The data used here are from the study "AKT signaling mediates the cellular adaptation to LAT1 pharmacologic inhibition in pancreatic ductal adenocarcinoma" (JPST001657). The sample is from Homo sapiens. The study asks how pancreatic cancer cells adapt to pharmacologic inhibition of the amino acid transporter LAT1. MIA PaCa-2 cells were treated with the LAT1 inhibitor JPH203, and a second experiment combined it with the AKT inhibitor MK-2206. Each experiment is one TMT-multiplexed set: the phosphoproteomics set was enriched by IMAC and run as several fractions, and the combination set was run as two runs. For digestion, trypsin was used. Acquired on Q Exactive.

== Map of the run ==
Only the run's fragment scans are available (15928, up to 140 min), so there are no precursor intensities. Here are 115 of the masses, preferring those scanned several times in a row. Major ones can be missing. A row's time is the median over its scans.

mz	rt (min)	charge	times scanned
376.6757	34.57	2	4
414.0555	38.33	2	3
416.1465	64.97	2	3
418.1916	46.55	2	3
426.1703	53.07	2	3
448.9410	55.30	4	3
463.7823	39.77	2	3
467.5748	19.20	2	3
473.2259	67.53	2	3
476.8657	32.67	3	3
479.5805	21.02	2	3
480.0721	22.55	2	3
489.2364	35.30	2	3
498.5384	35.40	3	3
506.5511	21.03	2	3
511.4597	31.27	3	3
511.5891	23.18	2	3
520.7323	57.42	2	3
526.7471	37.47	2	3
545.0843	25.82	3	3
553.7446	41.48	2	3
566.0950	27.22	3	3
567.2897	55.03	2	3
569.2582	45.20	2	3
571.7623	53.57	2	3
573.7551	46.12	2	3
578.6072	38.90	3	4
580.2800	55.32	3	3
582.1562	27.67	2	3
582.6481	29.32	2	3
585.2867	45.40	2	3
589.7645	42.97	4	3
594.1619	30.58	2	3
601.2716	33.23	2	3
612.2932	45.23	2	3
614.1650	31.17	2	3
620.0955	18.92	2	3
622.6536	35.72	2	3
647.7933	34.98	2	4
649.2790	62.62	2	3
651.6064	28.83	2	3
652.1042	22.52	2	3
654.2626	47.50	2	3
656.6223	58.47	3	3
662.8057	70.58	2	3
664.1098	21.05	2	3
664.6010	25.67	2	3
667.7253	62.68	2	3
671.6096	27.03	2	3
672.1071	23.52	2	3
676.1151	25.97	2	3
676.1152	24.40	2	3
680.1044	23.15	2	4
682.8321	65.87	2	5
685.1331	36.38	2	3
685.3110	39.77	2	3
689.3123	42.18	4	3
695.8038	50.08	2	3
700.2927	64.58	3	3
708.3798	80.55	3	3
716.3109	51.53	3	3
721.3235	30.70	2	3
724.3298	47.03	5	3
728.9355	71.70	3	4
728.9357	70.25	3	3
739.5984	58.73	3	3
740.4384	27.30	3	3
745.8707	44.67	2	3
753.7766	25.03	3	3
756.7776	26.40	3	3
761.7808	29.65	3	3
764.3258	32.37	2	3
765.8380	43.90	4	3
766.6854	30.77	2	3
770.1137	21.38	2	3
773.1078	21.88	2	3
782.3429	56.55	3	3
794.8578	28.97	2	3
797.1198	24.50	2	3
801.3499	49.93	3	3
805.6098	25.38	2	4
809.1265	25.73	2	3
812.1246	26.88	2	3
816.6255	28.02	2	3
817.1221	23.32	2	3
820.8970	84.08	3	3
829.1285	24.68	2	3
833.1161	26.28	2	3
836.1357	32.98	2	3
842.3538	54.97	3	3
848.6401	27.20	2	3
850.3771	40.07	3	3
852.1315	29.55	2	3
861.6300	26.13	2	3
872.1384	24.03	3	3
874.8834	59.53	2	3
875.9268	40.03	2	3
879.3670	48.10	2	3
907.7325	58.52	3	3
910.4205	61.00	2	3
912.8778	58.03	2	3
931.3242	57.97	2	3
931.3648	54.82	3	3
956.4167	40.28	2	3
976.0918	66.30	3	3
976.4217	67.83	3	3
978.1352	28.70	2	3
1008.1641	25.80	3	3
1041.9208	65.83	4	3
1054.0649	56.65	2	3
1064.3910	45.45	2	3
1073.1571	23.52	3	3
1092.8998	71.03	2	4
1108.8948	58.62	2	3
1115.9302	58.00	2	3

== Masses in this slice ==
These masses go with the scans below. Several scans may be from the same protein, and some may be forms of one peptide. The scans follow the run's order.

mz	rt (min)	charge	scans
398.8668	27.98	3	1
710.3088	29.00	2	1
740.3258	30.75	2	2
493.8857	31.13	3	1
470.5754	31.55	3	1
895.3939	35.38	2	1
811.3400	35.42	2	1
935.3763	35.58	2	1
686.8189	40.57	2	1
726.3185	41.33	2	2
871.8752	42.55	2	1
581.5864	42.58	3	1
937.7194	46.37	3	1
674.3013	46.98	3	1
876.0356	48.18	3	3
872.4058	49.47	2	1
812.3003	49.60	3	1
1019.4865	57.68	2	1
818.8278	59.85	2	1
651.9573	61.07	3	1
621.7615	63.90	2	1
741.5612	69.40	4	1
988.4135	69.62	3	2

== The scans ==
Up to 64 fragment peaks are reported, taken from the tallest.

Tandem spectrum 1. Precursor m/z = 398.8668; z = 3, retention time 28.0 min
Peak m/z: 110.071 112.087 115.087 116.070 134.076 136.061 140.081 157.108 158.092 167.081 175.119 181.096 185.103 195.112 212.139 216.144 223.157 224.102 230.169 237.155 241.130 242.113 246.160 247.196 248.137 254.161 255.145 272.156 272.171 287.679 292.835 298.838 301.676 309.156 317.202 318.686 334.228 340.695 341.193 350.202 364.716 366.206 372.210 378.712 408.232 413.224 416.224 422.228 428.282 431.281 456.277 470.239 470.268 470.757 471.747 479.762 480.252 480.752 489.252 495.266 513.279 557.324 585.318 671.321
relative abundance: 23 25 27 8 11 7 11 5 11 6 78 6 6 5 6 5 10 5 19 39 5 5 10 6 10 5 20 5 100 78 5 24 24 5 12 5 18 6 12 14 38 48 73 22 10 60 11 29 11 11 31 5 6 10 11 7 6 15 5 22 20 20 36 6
Annotated peaks:
- R-NH3 immonium, 112.09
- y(1)-H2O, 157.11
- y(1)-NH3, 158.09
- y(1), 175.12
- intact tag, 230.17
- b(2)(2+), 237.16
- y(5)-H3PO4(2+), 248.14
- y(2)-H2O, 254.16
- y(2)-NH3, 255.15
- y(2), 272.17
- b(3)(2+), 301.68
- b(1), 317.20
- y(3)-H3PO4, 341.19
- b(4)(2+), 350.20
- p-H3PO4(3+), 366.21
- b(5)(2+), 378.71
- b(6)-H3PO4(2+), 413.22
- b(2)-NH3, 456.28
- y(5)-H3PO4, 495.27
- b(3)-NH3, 585.32
Leading candidate: [TMT6plex]-SREPGS[Phospho]PR
Reliability: 99%
Protein: Short stature homeobox protein 2 (SHOX2, O60902)

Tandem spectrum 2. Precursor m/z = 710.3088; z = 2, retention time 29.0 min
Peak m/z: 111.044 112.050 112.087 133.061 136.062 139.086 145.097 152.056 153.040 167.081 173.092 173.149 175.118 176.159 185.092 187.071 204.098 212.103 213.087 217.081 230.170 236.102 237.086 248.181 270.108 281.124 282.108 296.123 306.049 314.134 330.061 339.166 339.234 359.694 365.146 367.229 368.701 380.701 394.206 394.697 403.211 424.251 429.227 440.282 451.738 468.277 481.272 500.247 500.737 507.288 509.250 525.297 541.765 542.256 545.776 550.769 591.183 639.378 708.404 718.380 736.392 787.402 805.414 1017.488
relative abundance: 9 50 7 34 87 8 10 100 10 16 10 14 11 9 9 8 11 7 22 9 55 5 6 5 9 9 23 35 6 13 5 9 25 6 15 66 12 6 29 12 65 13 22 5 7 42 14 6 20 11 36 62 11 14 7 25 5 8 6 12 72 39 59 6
Annotated peaks:
- y(1), 133.06
- y(2)-NH3, 187.07
- y(2), 204.10
- intact tag, 230.17
- int. PDT-H2O, 296.12
- int. PDT, 314.13
- a(1), 339.23
- b(5)-H2O(2+), 359.69
- b(1), 367.23
- b(5)(2+), 368.70
- b(6)-H3PO4(2+), 403.21
- a(2), 440.28
- b(7)-H3PO4(2+), 451.74
- b(2), 468.28
- b(3)-H2O, 507.29
- b(8)-H3PO4(2+), 509.25
- b(3), 525.30
- int. PNS[Phospho]PD, 591.18
- b(5)-H2O, 718.38
- b(5), 736.39
- b(6)-H3PO4, 805.41
- b(8)-H3PO4, 1017.49
Leading candidate: [TMT6plex]-HTGPNS[Phospho]PDTAN
Reliability: 99%
Protein: Heterogeneous nuclear ribonucleoprotein H (HNRNPH1, P31943) (or a close relative)

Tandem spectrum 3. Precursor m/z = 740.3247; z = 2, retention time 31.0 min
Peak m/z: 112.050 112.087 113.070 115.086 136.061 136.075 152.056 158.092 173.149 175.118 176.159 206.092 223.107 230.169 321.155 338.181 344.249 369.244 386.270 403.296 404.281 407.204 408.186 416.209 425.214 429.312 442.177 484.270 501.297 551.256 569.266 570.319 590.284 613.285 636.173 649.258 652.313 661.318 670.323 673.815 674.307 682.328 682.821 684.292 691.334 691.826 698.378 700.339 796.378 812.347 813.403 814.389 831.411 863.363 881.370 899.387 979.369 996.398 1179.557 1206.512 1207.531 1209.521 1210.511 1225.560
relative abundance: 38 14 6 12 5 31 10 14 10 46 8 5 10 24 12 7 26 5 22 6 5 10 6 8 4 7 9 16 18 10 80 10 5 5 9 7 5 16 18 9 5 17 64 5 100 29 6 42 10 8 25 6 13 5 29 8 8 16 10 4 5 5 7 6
Annotated peaks:
- R-NH3 immonium, 112.09
- Y immonium, 136.08
- y(1)-NH3, 158.09
- y(1), 175.12
- intact tag, 230.17
- y(2)-NH3, 321.16
- y(2), 338.18
- b(1), 386.27
- y(3)-H2O, 407.20
- y(3)-NH3, 408.19
- y(3), 425.21
- b(2)-NH3, 484.27
- b(2), 501.30
- y(5)-H2O, 551.26
- y(5), 569.27
- b(3)-H3PO4, 570.32
- y(6), 684.29
- p-H3PO4(2+), 691.33
- b(4)-H3PO4, 698.38
- y(7), 812.35
- b(5)-H3PO4, 813.40
- y(8)-H3PO4, 881.37
- y(9)-H3PO4, 996.40
Leading candidate: [TMT6plex]-RDS[Phospho]QDGSSYR
Reliability: 99%
Protein: LIM and SH3 domain protein 1 (LASP1, Q14847)

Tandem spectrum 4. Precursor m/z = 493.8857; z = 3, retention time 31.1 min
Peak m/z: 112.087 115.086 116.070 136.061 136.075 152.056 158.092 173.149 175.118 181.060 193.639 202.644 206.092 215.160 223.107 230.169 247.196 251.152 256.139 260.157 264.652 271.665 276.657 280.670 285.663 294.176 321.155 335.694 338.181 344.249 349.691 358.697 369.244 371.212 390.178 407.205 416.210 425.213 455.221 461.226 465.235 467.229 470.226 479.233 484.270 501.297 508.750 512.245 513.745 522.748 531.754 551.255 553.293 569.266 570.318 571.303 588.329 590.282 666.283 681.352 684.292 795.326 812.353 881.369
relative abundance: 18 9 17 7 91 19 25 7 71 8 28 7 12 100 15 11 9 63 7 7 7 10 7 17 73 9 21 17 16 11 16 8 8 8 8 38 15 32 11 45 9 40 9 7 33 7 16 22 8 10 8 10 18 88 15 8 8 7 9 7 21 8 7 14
The same neutral mass as scan 3, at another charge and at about the same time. Shared peaks include scan 3's b(2), y(1), y(2), y(3), y(5), y(6) and y(7).
Annotated peaks:
- R-NH3 immonium, 112.09
- Y immonium, 136.08
- y(1)-NH3, 158.09
- y(1), 175.12
- b(1)(2+), 193.64
- intact tag, 230.17
- b(2)(2+), 251.15
- b(3)-H3PO4(2+), 285.66
- y(2)-NH3, 321.16
- y(2), 338.18
- b(4)-H3PO4(2+), 349.69
- y(3)-H2O, 407.21
- y(3), 425.21
- p-H3PO4(3+), 461.23
- b(7)-H3PO4(2+), 479.23
- b(2)-NH3, 484.27
- b(2), 501.30
- y(4), 512.25
- b(8)-H3PO4(2+), 522.75
- y(5)-H2O, 551.26
- y(5), 569.27
- b(3)-H3PO4, 570.32
- y(6)-H2O, 666.28
- y(6), 684.29
- y(7)-NH3, 795.33
- y(7), 812.35
- y(8)-H3PO4, 881.37
Leading candidate: [TMT6plex]-RDS[Phospho]QDGSSYR
Reliability: 99%
Protein: LIM and SH3 domain protein 1 (LASP1, Q14847)

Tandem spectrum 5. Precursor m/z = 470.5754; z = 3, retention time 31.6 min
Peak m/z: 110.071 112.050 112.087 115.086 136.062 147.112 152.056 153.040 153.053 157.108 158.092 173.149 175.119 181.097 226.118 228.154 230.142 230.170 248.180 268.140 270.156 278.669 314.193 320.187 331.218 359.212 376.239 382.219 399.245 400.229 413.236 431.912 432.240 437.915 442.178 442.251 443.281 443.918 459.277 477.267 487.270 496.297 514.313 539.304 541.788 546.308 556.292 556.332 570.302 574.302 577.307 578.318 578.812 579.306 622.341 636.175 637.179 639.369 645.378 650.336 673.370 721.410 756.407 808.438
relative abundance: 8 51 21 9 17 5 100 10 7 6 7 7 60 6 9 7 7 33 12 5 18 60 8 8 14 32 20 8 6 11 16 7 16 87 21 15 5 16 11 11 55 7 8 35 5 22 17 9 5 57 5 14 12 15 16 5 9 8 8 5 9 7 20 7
Annotated peaks:
- R-NH3 immonium, 112.09
- y(1)-H2O, 157.11
- y(1)-NH3, 158.09
- y(1), 175.12
- intact tag, 230.17
- b(1), 331.22
- p-H3PO4(3+), 437.92
- b(2)-NH3, 442.25
- b(2), 459.28
- b(3)-NH3, 539.30
- b(3), 556.33
- y(6)-H3PO4, 756.41
Leading candidate: [TMT6plex]-TQPVRNT[Phospho]ER
Reliability: 95%
Protein: Tyrosine-protein kinase Lyn (LYN, P07948)

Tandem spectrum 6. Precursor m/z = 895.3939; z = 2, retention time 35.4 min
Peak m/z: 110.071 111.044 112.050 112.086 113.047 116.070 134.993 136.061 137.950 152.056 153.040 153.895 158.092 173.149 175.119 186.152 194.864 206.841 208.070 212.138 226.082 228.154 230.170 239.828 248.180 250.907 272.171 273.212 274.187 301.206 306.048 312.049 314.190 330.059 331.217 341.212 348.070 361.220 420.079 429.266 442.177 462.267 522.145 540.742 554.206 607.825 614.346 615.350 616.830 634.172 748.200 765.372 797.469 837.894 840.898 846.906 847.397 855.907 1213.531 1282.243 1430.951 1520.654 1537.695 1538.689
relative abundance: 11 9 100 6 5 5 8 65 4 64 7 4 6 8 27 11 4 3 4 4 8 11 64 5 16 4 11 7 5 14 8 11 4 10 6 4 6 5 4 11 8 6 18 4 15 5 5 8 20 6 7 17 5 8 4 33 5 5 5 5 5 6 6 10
Annotated peaks:
- R-NH3 immonium, 112.09
- y(1)-NH3, 158.09
- y(1), 175.12
- intact tag, 230.17
- a(1), 273.21
- y(2), 274.19
- b(1), 301.21
- y(3), 361.22
- b(2), 429.27
- y(4), 462.27
- b(4), 614.35
- y(7), 765.37
Leading candidate: [TMT6plex]-AQGQES[Phospho]DSSETSVR
Reliability: 90%
Protein: Histone-lysine N-methyltransferase 2A (KMT2A, Q03164)

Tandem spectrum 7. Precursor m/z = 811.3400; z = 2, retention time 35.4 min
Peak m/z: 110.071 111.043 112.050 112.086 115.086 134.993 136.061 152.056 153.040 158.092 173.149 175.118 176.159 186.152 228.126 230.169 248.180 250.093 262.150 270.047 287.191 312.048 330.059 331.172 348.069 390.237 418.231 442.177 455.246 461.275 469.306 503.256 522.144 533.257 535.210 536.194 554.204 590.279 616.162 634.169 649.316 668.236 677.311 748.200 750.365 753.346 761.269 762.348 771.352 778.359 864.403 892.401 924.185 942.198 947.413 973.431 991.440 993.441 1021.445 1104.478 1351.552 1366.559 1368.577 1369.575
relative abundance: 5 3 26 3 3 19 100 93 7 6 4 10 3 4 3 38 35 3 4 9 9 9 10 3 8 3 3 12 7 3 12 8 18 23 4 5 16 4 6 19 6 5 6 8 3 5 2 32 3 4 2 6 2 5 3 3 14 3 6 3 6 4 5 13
Annotated peaks:
- R-NH3 immonium, 112.09
- y(1)-NH3, 158.09
- y(1), 175.12
- intact tag, 230.17
- y(2), 262.15
- b(1), 287.19
- y(3)-H3PO4, 331.17
- a(2), 390.24
- b(2), 418.23
- y(5)-H3PO4, 503.26
- b(3), 533.26
- b(4), 590.28
- a(5), 649.32
- b(5), 677.31
- a(6), 750.37
- p-H3PO4(2+), 762.35
- b(6), 778.36
- a(7), 864.40
- b(7), 892.40
- y(10)-H3PO4, 991.44
- b(8), 1021.45
- b(9)-H2O, 1104.48
Leading candidate: [TMT6plex]-GMDGSTNETAS[Phospho]SR
Reliability: 75%
Lower-ranked matches: [TMT6plex]-GMDGSTNET[Phospho]ASSR - 20%
These differ only in where the modification sits.
Protein: RRP15-like protein (RRP15, Q9Y3B9)

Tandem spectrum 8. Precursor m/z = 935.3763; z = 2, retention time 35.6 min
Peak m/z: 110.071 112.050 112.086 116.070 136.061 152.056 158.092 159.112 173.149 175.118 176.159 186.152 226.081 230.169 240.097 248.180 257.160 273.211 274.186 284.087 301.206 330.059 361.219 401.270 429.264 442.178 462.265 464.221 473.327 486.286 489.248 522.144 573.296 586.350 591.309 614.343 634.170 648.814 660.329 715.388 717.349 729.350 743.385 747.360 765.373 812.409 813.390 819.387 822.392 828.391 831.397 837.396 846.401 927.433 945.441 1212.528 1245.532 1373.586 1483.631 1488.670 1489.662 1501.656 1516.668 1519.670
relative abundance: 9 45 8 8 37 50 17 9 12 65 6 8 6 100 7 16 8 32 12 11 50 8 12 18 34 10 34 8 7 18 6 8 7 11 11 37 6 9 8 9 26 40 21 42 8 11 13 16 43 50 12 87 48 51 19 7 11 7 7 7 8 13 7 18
Compared with scan 6, this peptide measures about 79.96 Da heavier. Recurring here: that scan's b(1), b(2), b(4), y(1), y(2), y(3) and y(4).
Annotated peaks:
- R-NH3 immonium, 112.09
- y(1)-NH3, 158.09
- y(1), 175.12
- intact tag, 230.17
- y(2)-NH3, 257.16
- a(1), 273.21
- y(2), 274.19
- b(1), 301.21
- y(3), 361.22
- a(2), 401.27
- b(2), 429.26
- y(4), 462.27
- b(3), 486.29
- y(5)-H2O, 573.30
- a(4), 586.35
- y(5), 591.31
- b(4), 614.34
- y(6)-H3PO4, 660.33
- a(5), 715.39
- b(5), 743.39
- y(7)-H3PO4, 747.36
- b(6)-H3PO4, 812.41
- b(7)-H3PO4, 927.43
Leading candidate: [TMT6plex]-AQGQES[Phospho]DSS[Phospho]ETSVR
Reliability: 85%
Lower-ranked matches: [TMT6plex]-AQGQESDS[Phospho]S[Phospho]ETSVR - 5%
These differ only in where the modification sits.
Protein: Histone-lysine N-methyltransferase 2A (KMT2A, Q03164)

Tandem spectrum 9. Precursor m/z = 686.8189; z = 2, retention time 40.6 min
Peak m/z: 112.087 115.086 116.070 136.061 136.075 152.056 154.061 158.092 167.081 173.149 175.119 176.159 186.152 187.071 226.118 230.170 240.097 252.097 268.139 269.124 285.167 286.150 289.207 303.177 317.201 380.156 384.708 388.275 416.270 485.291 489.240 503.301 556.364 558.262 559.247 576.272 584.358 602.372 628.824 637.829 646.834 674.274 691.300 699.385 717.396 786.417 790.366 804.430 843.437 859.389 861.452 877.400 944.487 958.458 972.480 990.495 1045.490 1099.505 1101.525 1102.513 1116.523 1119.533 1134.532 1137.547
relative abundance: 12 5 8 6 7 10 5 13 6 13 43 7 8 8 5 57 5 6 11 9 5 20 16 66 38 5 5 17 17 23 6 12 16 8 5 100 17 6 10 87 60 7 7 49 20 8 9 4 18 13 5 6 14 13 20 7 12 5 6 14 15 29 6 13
Annotated peaks:
- R-NH3 immonium, 112.09
- y(1)-NH3, 158.09
- y(1), 175.12
- int. GE, 187.07
- intact tag, 230.17
- y(2)-H2O, 285.17
- y(2)-NH3, 286.15
- a(1), 289.21
- y(2), 303.18
- b(1), 317.20
- a(2), 388.28
- b(2), 416.27
- b(3)-H3PO4, 485.29
- y(4), 489.24
- y(5)-H2O, 558.26
- y(5)-NH3, 559.25
- y(5), 576.27
- b(4)-H3PO4, 584.36
- p-H3PO4(2+), 637.83
- y(6)-NH3, 674.27
- y(6), 691.30
- b(5)-H3PO4, 699.39
- b(6)-H3PO4, 786.42
- y(7), 790.37
- b(7)-H3PO4, 843.44
- y(8)-H3PO4, 859.39
- y(9)-H3PO4, 958.46
- b(8)-H3PO4, 972.48
Leading candidate: [TMT6plex]-SVS[Phospho]VDSGEQR
Reliability: 98%
Protein: B-cell CLL/lymphoma 9-like protein (BCL9L, Q86UU0)

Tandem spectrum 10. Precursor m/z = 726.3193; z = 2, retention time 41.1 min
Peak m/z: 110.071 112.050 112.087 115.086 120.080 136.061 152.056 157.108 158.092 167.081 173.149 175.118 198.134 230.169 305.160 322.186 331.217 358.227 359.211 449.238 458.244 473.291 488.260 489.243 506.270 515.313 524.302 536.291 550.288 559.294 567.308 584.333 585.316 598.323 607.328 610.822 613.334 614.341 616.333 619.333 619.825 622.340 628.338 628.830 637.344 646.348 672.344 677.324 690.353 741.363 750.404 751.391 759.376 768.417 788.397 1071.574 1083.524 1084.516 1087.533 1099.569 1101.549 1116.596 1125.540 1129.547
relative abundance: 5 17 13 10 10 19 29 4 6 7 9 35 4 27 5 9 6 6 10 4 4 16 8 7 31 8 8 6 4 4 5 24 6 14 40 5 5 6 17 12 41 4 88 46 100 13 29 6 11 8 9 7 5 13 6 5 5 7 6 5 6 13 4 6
Annotated peaks:
- R-NH3 immonium, 112.09
- F immonium, 120.08
- y(1)-H2O, 157.11
- y(1)-NH3, 158.09
- y(1), 175.12
- intact tag, 230.17
- y(2)-NH3, 305.16
- y(2), 322.19
- a(1), 331.22
- b(1), 359.21
- y(4)-H2O, 488.26
- y(4)-NH3, 489.24
- y(4), 506.27
- b(2), 515.31
- b(3)-H3PO4, 584.33
- y(6)-H3PO4, 672.34
- p-H3PO4(2+), 677.32
Leading candidate: [TMT6plex]-ERS[Phospho]PS[Phospho]PSFR
Reliability: 90%
Lower-ranked matches: [TMT6plex]-ERS[Phospho]PSPS[Phospho]FR - 5%
These differ only in where the modification sits.
Protein: Choline-phosphate cytidylyltransferase A (PCYT1A, P49585)

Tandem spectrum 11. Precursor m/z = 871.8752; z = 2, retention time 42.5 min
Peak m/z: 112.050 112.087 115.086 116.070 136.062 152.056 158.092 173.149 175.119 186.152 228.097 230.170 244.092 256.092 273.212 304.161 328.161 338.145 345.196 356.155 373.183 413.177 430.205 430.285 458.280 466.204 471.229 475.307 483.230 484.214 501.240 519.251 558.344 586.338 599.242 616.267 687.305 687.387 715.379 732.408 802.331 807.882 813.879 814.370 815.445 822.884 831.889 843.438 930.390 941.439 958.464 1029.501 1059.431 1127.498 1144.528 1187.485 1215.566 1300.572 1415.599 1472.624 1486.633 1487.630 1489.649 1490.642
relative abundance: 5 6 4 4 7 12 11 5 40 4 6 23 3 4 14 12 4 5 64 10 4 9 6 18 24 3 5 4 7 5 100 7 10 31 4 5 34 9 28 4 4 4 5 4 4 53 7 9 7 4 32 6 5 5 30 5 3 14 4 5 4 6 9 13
Annotated peaks:
- R-NH3 immonium, 112.09
- y(1)-NH3, 158.09
- y(1), 175.12
- intact tag, 230.17
- int. QD, 244.09
- y(2), 304.16
- b(1), 345.20
- y(3)-H3PO4, 373.18
- y(4)-H3PO4, 430.21
- a(2), 430.29
- b(2), 458.28
- y(5)-H3PO4, 501.24
- a(3), 558.34
- b(3), 586.34
- y(6)-H3PO4, 616.27
- y(7)-H3PO4, 687.31
- a(4), 687.39
- b(4), 715.38
- y(8)-H3PO4, 802.33
- a(5), 815.45
- p-H3PO4(2+), 822.88
- b(5), 843.44
- y(9)-H3PO4, 930.39
- b(6)-NH3, 941.44
- b(6), 958.46
- b(7), 1029.50
- y(10)-H3PO4, 1059.43
- b(8)-NH3, 1127.50
- b(8), 1144.53
- y(11)-H3PO4, 1187.49
- b(9), 1215.57
- y(12)-H3PO4, 1300.57
Leading candidate: [TMT6plex]-DLQEQDADAGS[Phospho]ER
Reliability: 99%
Protein: Putative ATP-dependent RNA helicase DHX57 (DHX57, Q6P158)

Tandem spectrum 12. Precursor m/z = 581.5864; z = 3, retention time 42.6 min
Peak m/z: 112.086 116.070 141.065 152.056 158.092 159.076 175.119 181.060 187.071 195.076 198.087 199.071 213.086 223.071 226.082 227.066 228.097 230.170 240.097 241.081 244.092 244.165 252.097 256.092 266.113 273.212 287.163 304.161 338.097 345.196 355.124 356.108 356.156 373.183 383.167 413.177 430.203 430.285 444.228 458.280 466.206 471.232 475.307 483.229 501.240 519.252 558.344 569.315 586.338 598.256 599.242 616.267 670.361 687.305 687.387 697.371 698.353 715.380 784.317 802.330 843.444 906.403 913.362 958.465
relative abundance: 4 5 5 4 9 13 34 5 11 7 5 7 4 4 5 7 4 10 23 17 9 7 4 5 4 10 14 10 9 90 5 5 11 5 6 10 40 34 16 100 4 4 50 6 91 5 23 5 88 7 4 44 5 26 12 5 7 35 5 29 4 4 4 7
The same neutral mass as scan 11, at another charge and at about the same time. The peaks in common include that scan's b(1), b(2), b(3), b(4), b(5), b(6), y(1) and y(2).
Annotated peaks:
- R-NH3 immonium, 112.09
- y(1)-NH3, 158.09
- int. DA-CO, 159.08
- y(1), 175.12
- int. DA, 187.07
- intact tag, 230.17
- int. QD, 244.09
- y(2), 304.16
- b(1), 345.20
- y(3)-H3PO4, 373.18
- y(4)-H3PO4, 430.20
- a(2), 430.29
- b(2), 458.28
- y(5)-H3PO4, 501.24
- a(3), 558.34
- b(3)-NH3, 569.32
- b(3), 586.34
- y(6)-H3PO4, 616.27
- y(7)-H3PO4, 687.31
- a(4), 687.39
- b(4)-H2O, 697.37
- b(4)-NH3, 698.35
- b(4), 715.38
- y(8)-H3PO4, 802.33
- b(5), 843.44
- b(6), 958.47
Leading candidate: [TMT6plex]-DLQEQDADAGS[Phospho]ER
Reliability: 99%
Protein: Putative ATP-dependent RNA helicase DHX57 (DHX57, Q6P158)

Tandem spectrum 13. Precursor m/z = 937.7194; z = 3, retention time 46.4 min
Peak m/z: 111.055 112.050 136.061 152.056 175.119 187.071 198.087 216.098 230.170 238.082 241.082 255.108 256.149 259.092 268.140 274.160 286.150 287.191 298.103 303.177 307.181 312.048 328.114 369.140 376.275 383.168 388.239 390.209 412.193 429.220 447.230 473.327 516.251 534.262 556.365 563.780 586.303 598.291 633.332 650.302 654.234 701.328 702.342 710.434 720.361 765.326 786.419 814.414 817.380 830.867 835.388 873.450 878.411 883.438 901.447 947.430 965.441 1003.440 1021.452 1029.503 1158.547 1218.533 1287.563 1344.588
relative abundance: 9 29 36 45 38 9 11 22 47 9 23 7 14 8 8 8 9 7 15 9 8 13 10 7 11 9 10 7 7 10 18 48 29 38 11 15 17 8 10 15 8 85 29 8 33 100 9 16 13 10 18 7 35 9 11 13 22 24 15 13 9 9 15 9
Annotated peaks:
- y(1), 175.12
- int. EG, 187.07
- int. SQ-H2O, 198.09
- int. SQ, 216.10
- intact tag, 230.17
- int. EE-H2O, 241.08
- int. EE, 259.09
- y(2)-NH3, 286.15
- b(1), 287.19
- y(2), 303.18
- b(2), 388.24
- y(3), 390.21
- y(4)-H2O, 429.22
- y(4), 447.23
- y(5)-H2O, 516.25
- y(5), 534.26
- b(4)-CH4SO, 586.30
- y(6), 633.33
- b(4), 650.30
- b(5)-CH4SO, 701.33
- y(7), 720.36
- b(5), 765.33
- b(6)-CH4SO, 814.41
- y(8)-H2O, 817.38
- y(8), 835.39
- b(6), 878.41
- b(7)-CH4SO, 901.45
- b(7)-H2O, 947.43
- b(7), 965.44
- y(10)-H2O, 1003.44
- y(10), 1021.45
- b(8)-CH4SO, 1029.50
- b(9)-CH4SO, 1158.55
- y(12)-H3PO4, 1218.53
Leading candidate: [TMT6plex]-GTM[Oxidation]DDISQEEGSS[Phospho]QGEDSVSGSQR
Reliability: 70%
Lower-ranked matches: [TMT6plex]-GTM[Oxidation]DDISQEEGS[Phospho]SQGEDSVSGSQR - 25%
These differ only in where the modification sits.
Protein: Structural maintenance of chromosomes protein 1A (SMC1A, Q14683)

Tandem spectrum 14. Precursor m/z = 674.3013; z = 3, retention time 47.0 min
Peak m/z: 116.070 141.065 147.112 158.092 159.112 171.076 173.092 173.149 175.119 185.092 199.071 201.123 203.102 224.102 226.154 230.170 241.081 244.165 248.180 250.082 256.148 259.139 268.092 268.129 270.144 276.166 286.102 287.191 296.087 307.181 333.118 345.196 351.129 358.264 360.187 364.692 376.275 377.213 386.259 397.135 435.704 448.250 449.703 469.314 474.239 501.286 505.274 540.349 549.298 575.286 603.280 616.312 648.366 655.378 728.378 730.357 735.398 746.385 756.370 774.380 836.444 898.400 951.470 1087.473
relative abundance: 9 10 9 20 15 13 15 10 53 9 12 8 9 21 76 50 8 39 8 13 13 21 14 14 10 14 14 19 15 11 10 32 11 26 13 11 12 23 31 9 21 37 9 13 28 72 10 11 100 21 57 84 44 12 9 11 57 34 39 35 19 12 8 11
Annotated peaks:
- y(1)-NH3, 158.09
- int. TA, 173.09
- y(1), 175.12
- int. TT-H2O, 185.09
- int. VT, 201.12
- int. TT, 203.10
- intact tag, 230.17
- y(2)-NH3, 259.14
- y(2), 276.17
- b(1), 287.19
- a(2), 358.26
- y(3)-NH3, 360.19
- y(3), 377.21
- b(2), 386.26
- y(4), 448.25
- b(3), 501.29
- y(5), 549.30
- b(4), 616.31
- y(6), 648.37
- y(7), 735.40
- a(6), 746.39
- b(6)-H2O, 756.37
- b(6), 774.38
- y(8), 836.44
- y(9), 951.47
- b(9)-H3PO4, 1087.47
Leading candidate: [TMT6plex]-GVDDGTES[Phospho]DTSVTATTR
Reliability: 95%
Protein: Histone-lysine N-methyltransferase 2A (KMT2A, Q03164)

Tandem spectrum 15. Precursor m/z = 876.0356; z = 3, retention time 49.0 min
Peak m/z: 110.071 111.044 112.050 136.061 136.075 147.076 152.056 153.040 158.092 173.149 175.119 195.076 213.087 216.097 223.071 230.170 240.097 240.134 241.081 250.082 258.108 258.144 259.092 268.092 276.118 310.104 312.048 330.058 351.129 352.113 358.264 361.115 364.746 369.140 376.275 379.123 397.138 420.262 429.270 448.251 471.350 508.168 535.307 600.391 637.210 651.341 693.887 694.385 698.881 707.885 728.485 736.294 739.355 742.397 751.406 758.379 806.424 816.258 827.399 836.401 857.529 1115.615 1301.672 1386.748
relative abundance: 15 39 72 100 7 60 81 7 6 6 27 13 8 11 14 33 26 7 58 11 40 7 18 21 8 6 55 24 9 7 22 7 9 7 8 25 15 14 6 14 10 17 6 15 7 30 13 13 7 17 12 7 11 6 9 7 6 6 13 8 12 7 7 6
Annotated peaks: no assignments
Leading candidate: not identified

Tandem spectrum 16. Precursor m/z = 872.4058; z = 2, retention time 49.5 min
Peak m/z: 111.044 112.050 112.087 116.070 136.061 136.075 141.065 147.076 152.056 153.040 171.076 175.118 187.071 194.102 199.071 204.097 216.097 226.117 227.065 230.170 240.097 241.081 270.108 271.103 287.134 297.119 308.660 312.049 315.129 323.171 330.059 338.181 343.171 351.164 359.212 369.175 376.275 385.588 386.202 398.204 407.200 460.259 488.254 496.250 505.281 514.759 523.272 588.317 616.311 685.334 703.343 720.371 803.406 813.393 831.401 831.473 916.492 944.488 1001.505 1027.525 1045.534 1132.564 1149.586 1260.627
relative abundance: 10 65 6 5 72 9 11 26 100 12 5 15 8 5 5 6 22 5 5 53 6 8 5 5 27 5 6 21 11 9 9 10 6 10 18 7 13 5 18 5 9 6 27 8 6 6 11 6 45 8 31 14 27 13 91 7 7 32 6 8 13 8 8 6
Annotated peaks:
- y(1), 147.08
- y(2)-NH3, 187.07
- y(2), 204.10
- intact tag, 230.17
- y(3)-H3PO4, 287.13
- b(1), 359.21
- y(4)-H3PO4, 386.20
- a(2), 460.26
- b(2), 488.25
- a(3), 588.32
- b(3), 616.31
- b(4)-H2O, 685.33
- b(4), 703.34
- a(5), 803.41
- b(5)-H2O, 813.39
- b(5), 831.40
- a(6), 916.49
- b(6), 944.49
- b(7)-H2O, 1027.53
- b(7), 1045.53
- b(8), 1132.56
- b(9), 1260.63
Leading candidate: [TMT6plex]-EEQSQITSQVT[Phospho]GQ
Reliability: 99%
Protein: AP-2 complex subunit mu (AP2M1, Q96CW1)

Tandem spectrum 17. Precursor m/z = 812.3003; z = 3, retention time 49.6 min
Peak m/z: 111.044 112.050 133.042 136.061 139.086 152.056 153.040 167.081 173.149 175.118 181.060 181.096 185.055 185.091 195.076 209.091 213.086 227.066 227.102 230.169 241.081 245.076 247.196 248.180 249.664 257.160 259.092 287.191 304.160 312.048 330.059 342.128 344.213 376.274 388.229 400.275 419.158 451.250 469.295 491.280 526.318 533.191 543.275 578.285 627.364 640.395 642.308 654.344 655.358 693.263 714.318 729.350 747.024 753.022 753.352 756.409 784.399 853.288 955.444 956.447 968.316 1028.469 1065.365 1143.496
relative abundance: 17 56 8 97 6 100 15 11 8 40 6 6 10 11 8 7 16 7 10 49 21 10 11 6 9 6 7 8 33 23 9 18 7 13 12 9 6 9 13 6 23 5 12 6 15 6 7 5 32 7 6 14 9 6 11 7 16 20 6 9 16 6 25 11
Annotated peaks:
- C(cam) immonium, 133.04
- y(1), 175.12
- intact tag, 230.17
- b(1), 287.19
- y(2), 304.16
- int. DEP, 342.13
- b(2), 400.28
- b(3)-H3PO4, 469.30
- b(4)-H3PO4, 526.32
- y(8)(2+), 533.19
- b(5)-H3PO4, 655.36
- y(5), 693.26
- b(6)-H3PO4, 784.40
- y(6), 853.29
- y(7), 968.32
- b(8)-H3PO4, 1028.47
- y(8), 1065.37
- b(9)-H3PO4, 1143.50
Leading candidate: [TMT6plex]-GLS[Phospho]GEEEDDEPDC[Carbamidomethyl]C[Carbamidomethyl]NDER
Reliability: 99%
Protein: Putative ATP-dependent RNA helicase DHX57 (DHX57, Q6P158)

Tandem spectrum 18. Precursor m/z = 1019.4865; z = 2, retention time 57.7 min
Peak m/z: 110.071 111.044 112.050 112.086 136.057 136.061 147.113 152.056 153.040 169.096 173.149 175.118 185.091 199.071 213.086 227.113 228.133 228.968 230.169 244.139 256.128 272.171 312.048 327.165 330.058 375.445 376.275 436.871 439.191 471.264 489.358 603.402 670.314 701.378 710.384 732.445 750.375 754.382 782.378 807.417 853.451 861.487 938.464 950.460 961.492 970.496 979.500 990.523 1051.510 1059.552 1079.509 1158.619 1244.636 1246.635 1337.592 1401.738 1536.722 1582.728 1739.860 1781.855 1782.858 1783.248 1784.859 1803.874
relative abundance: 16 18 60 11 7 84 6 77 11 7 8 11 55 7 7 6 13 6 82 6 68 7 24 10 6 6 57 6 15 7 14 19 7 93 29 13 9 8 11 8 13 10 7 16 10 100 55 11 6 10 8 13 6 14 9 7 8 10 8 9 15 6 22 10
Annotated peaks:
- R-NH3 immonium, 112.09
- int. AP, 169.10
- b(2), 185.09
- int. PD, 213.09
- a(3), 228.13
- intact tag, 230.17
- int. SR, 244.14
- b(3), 256.13
- b(4), 327.17
- y(1), 376.28
- y(2), 489.36
- y(3), 603.40
- y(10)-H3PO4(2+), 701.38
- y(4), 732.45
- y(10)(2+), 750.38
- a(8), 754.38
- b(8), 782.38
- y(12)-H3PO4(2+), 807.42
- y(5), 861.49
- b(10)-H3PO4, 950.46
- p-H3PO4(2+), 970.50
- y(6), 990.52
- y(7)-H3PO4, 1059.55
- b(11)-H3PO4, 1079.51
- y(8)-H3PO4, 1158.62
- b(13)-H3PO4, 1337.59
- y(13), 1782.86
Leading candidate: [Acetyl]-AAAAPDSRVS[Phospho]EEENLK[TMT6plex]
Reliability: 98%
Protein: RRP15-like protein (RRP15, Q9Y3B9)

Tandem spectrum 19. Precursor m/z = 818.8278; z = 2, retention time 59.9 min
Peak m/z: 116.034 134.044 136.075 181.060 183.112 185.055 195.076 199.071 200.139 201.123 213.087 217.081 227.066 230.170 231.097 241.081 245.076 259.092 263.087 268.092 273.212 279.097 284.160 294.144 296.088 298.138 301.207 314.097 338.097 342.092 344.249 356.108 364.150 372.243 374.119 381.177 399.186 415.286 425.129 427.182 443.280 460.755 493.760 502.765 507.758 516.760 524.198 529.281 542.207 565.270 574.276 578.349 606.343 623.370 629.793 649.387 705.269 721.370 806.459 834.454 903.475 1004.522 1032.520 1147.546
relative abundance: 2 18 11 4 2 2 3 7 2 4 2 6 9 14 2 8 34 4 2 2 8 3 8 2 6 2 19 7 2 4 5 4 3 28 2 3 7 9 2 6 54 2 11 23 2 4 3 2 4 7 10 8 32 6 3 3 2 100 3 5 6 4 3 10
Annotated peaks:
- y(1)-H2O, 116.03
- y(1), 134.04
- Y immonium, 136.08
- intact tag, 230.17
- int. EE-CO, 231.10
- int. EE-H2O, 241.08
- y(2)-H2O, 245.08
- int. EE, 259.09
- y(2), 263.09
- a(1), 273.21
- int. YD, 279.10
- b(1), 301.21
- a(2), 344.25
- b(2), 372.24
- y(3)-H2O, 374.12
- a(3), 415.29
- b(3), 443.28
- a(4), 578.35
- b(4), 606.34
- b(5), 721.37
- a(6), 806.46
- b(6), 834.45
- b(7)-H3PO4, 903.48
- b(8)-H3PO4, 1032.52
- b(9)-H3PO4, 1147.55
Leading candidate: [TMT6plex]-AAAYDIS[Phospho]EDEED
Reliability: 99%
Protein: Choline-phosphate cytidylyltransferase A (PCYT1A, P49585)

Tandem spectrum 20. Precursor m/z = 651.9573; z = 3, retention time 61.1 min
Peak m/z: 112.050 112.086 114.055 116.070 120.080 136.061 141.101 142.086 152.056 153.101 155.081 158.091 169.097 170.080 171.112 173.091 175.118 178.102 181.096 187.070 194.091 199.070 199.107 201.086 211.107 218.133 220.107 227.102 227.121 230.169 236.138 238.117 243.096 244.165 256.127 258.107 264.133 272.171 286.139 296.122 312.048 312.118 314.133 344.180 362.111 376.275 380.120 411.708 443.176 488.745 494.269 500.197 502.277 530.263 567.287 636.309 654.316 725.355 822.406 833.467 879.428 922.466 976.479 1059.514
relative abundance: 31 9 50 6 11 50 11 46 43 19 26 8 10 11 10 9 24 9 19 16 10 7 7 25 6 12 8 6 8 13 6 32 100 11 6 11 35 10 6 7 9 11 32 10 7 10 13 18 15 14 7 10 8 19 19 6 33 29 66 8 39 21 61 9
Annotated peaks:
- R-NH3 immonium, 112.09
- b(1), 114.06
- F immonium, 120.08
- int. PA-CO, 141.10
- int. PG, 155.08
- y(1)-NH3, 158.09
- int. PA, 169.10
- int. PT-CO, 171.11
- int. EA-CO, 173.09
- y(1), 175.12
- int. PT-H2O, 181.10
- int. EG, 187.07
- int. PT, 199.11
- int. EA, 201.09
- int. PAS-H2O, 238.12
- b(2), 243.10
- int. PAS, 256.13
- int. AEG, 258.11
- a(3), 286.14
- b(3)-H2O, 296.12
- b(3), 314.13
- int. PTT[Phospho]-H2O, 362.11
- int. PTT[Phospho], 380.12
- y(8)(2+), 411.71
- b(4), 443.18
- y(10)(2+), 488.75
- b(5), 500.20
- y(11)-H3PO4(2+), 530.26
- y(5), 567.29
- y(6)-H2O, 636.31
- y(6), 654.32
- y(7), 725.36
- y(8), 822.41
- y(9), 879.43
- y(10), 976.48
- y(11)-H3PO4, 1059.51
Leading candidate: [Acetyl]-AEAEGVPTT[Phospho]PGPASGSTFR
Reliability: 98%
Protein: Reticulophagy regulator 3 (RETREG3, Q86VR2)

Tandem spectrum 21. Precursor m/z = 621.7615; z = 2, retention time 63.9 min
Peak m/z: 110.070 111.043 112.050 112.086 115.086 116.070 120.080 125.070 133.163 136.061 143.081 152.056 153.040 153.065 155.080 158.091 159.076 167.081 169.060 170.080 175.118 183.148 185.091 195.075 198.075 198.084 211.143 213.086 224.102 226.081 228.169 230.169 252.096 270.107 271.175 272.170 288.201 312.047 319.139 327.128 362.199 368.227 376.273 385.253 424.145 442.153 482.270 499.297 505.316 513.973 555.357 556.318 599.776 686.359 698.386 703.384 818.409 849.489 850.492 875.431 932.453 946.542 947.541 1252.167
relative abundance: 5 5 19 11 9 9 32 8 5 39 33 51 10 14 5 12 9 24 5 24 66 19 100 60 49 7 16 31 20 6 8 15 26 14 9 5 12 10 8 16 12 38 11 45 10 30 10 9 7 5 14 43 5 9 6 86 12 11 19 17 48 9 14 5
Annotated peaks:
- R-NH3 immonium, 112.09
- F immonium, 120.08
- y(1)-NH3, 158.09
- y(1), 175.12
- int. PL-CO, 183.15
- int. PL, 211.14
- b(2)-H3PO4, 213.09
- b(3)-H3PO4, 270.11
- y(2)-NH3, 271.18
- y(2), 288.20
- int. FGN, 319.14
- b(4)-H3PO4, 327.13
- y(3)-NH3, 368.23
- y(3), 385.25
- b(5)-H3PO4, 442.15
- y(4)-NH3, 482.27
- y(4), 499.30
- y(5), 556.32
- y(6)-NH3, 686.36
- y(6), 703.38
- y(7), 818.41
- y(8), 875.43
- y(9), 932.45
Leading candidate: [Acetyl]-ST[Phospho]GGDFGNPLR
Reliability: 50%
Lower-ranked matches: [Acetyl]-S[Phospho]TGGDFGNPLR - 50%
These differ only in where the modification sits.
Protein: Ras-related protein Rab-6A (RAB6A, P20340)

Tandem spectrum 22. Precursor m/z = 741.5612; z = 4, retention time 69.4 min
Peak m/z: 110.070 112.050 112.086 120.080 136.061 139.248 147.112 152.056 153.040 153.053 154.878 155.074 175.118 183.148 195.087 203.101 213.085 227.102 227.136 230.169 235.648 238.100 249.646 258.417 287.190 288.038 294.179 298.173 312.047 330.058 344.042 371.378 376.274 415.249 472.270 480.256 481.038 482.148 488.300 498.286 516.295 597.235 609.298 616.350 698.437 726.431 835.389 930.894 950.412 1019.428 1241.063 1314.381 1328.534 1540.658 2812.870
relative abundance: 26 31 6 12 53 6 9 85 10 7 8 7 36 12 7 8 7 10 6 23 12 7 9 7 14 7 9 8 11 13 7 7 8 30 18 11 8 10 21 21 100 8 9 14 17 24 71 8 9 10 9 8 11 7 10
Annotated peaks:
- H immonium, 110.07
- R-NH3 immonium, 112.09
- F immonium, 120.08
- y(1), 175.12
- int. GH, 195.09
- int. DP, 213.09
- int. PE, 227.10
- intact tag, 230.17
- b(1), 287.19
- b(2), 415.25
- y(4), 480.26
- a(3), 488.30
- b(3)-H2O, 498.29
- b(3), 516.30
- y(5), 609.30
- a(5), 698.44
- b(5), 726.43
- y(7), 835.39
- y(8), 950.41
- y(9)-H3PO4, 1019.43
- y(12)-H3PO4, 1328.53
Leading candidate: [TMT6plex]-GQTPLTEGS[Phospho]EDLDGHS[Phospho]DPEESFAR
Reliability: 45%
Lower-ranked matches: [TMT6plex]-GQTPLT[Phospho]EGSEDLDGHS[Phospho]DPEESFAR - 40%
These differ only in where the modification sits.
Protein: Reticulophagy regulator 3 (RETREG3, Q86VR2)

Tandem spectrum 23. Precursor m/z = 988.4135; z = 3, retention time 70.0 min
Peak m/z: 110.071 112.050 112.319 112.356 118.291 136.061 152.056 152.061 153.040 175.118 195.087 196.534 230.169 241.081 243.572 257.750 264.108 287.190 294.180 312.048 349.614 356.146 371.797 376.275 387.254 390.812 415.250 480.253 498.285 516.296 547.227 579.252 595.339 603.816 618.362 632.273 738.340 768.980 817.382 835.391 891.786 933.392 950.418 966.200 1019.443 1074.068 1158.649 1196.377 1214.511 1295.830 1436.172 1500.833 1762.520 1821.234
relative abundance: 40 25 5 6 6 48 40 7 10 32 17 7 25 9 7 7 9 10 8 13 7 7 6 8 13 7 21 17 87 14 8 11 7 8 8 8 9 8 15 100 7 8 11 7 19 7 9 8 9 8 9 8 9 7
Annotated peaks:
- H immonium, 110.07
- y(1), 175.12
- int. GH, 195.09
- intact tag, 230.17
- b(1), 287.19
- int. PEE, 356.15
- a(2), 387.25
- b(2), 415.25
- y(4), 480.25
- b(3)-H2O, 498.29
- b(3), 516.30
- b(4)-H2O, 595.34
- y(6), 738.34
- y(7)-H2O, 817.38
- y(7), 835.39
- y(8)-NH3, 933.39
- y(8), 950.42
- y(9)-H3PO4, 1019.44
Leading candidate: [TMT6plex]-GQTPLT[Phospho]EGSEDLDGHS[Phospho]DPEESFAR
Reliability: 50%
Lower-ranked matches: [TMT6plex]-GQT[Phospho]PLTEGSEDLDGHS[Phospho]DPEESFAR - 20%; [TMT6plex]-GQTPLT[Phospho]EGS[Phospho]EDLDGHSDPEESFAR - 5%; [TMT6plex]-GQTPLTEGS[Phospho]EDLDGHS[Phospho]DPEESFAR - 5%
These differ only in where the modification sits.
Protein: Reticulophagy regulator 3 (RETREG3, Q86VR2)

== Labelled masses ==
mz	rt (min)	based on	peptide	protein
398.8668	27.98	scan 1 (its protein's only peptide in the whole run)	[TMT6plex]-SREPGS[Phospho]PR	SHOX2 (rests on one peptide)
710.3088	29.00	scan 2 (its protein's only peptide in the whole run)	[TMT6plex]-HTGPNS[Phospho]PDTAN	HNRNPH1 (or a close relative) (rests on one peptide)
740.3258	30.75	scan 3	[TMT6plex]-RDS[Phospho]QDGSSYR	LASP1
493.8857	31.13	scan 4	[TMT6plex]-RDS[Phospho]QDGSSYR	LASP1
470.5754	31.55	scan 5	[TMT6plex]-TQPVRNT[Phospho]ER	LYN
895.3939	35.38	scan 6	[TMT6plex]-AQGQES[Phospho]DSSETSVR	KMT2A
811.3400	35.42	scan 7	[TMT6plex]-GMDGSTNETAS[Phospho]SR (site uncertain)	RRP15
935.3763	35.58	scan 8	[TMT6plex]-AQGQES[Phospho]DSS[Phospho]ETSVR (site uncertain)	KMT2A
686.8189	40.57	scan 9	[TMT6plex]-SVS[Phospho]VDSGEQR	BCL9L
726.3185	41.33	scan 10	[TMT6plex]-ERS[Phospho]PS[Phospho]PSFR (site uncertain)	PCYT1A
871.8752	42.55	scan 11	[TMT6plex]-DLQEQDADAGS[Phospho]ER	DHX57
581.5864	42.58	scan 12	[TMT6plex]-DLQEQDADAGS[Phospho]ER	DHX57
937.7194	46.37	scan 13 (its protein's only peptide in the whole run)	[TMT6plex]-GTM[Oxidation]DDISQEEGSS[Phospho]QGEDSVSGSQR (site uncertain)	SMC1A (rests on one peptide)
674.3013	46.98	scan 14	[TMT6plex]-GVDDGTES[Phospho]DTSVTATTR	KMT2A
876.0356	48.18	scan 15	unlabelled	-
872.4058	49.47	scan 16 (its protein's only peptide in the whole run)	[TMT6plex]-EEQSQITSQVT[Phospho]GQ	AP2M1 (rests on one peptide)
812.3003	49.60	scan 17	[TMT6plex]-GLS[Phospho]GEEEDDEPDC[Carbamidomethyl]C[Carbamidomethyl]NDER	DHX57
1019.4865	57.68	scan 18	[Acetyl]-AAAAPDSRVS[Phospho]EEENLK[TMT6plex]	RRP15
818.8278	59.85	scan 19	[TMT6plex]-AAAYDIS[Phospho]EDEED	PCYT1A
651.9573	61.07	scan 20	[Acetyl]-AEAEGVPTT[Phospho]PGPASGSTFR	RETREG3
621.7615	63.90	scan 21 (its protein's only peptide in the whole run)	[Acetyl]-ST[Phospho]GGDFGNPLR (site uncertain)	RAB6A (rests on one peptide)
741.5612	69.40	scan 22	[TMT6plex]-GQTPLTEGS[Phospho]EDLDGHS[Phospho]DPEESFAR (site uncertain)	RETREG3
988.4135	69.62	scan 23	[TMT6plex]-GQTPLT[Phospho]EGSEDLDGHS[Phospho]DPEESFAR (site uncertain)	RETREG3

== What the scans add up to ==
- Scans 6, 8 and 14: 2 peptides of Histone-lysine N-methyltransferase 2A (KMT2A, Q03164). These scans cover residues 1051-1064 and 2719-2735 of its 3969 residues.
- Scans 7 and 18: 2 peptides of RRP15-like protein (RRP15, Q9Y3B9). These scans cover residues 2-17 and 216-228 of its 282 residues.
- Scans 10 and 19: 2 peptides of Choline-phosphate cytidylyltransferase A (PCYT1A, P49585). These scans cover residues 327-335 and 356-367 of its 367 residues.
- Scans 11, 12 and 17: 2 peptides of Putative ATP-dependent RNA helicase DHX57 (DHX57, Q6P158). These scans cover residues 117-147 of its 1386 residues.
- Scans 20, 22 and 23: 2 peptides of Reticulophagy regulator 3 (RETREG3, Q86VR2). These scans cover residues 2-20 and 305-328 of its 466 residues.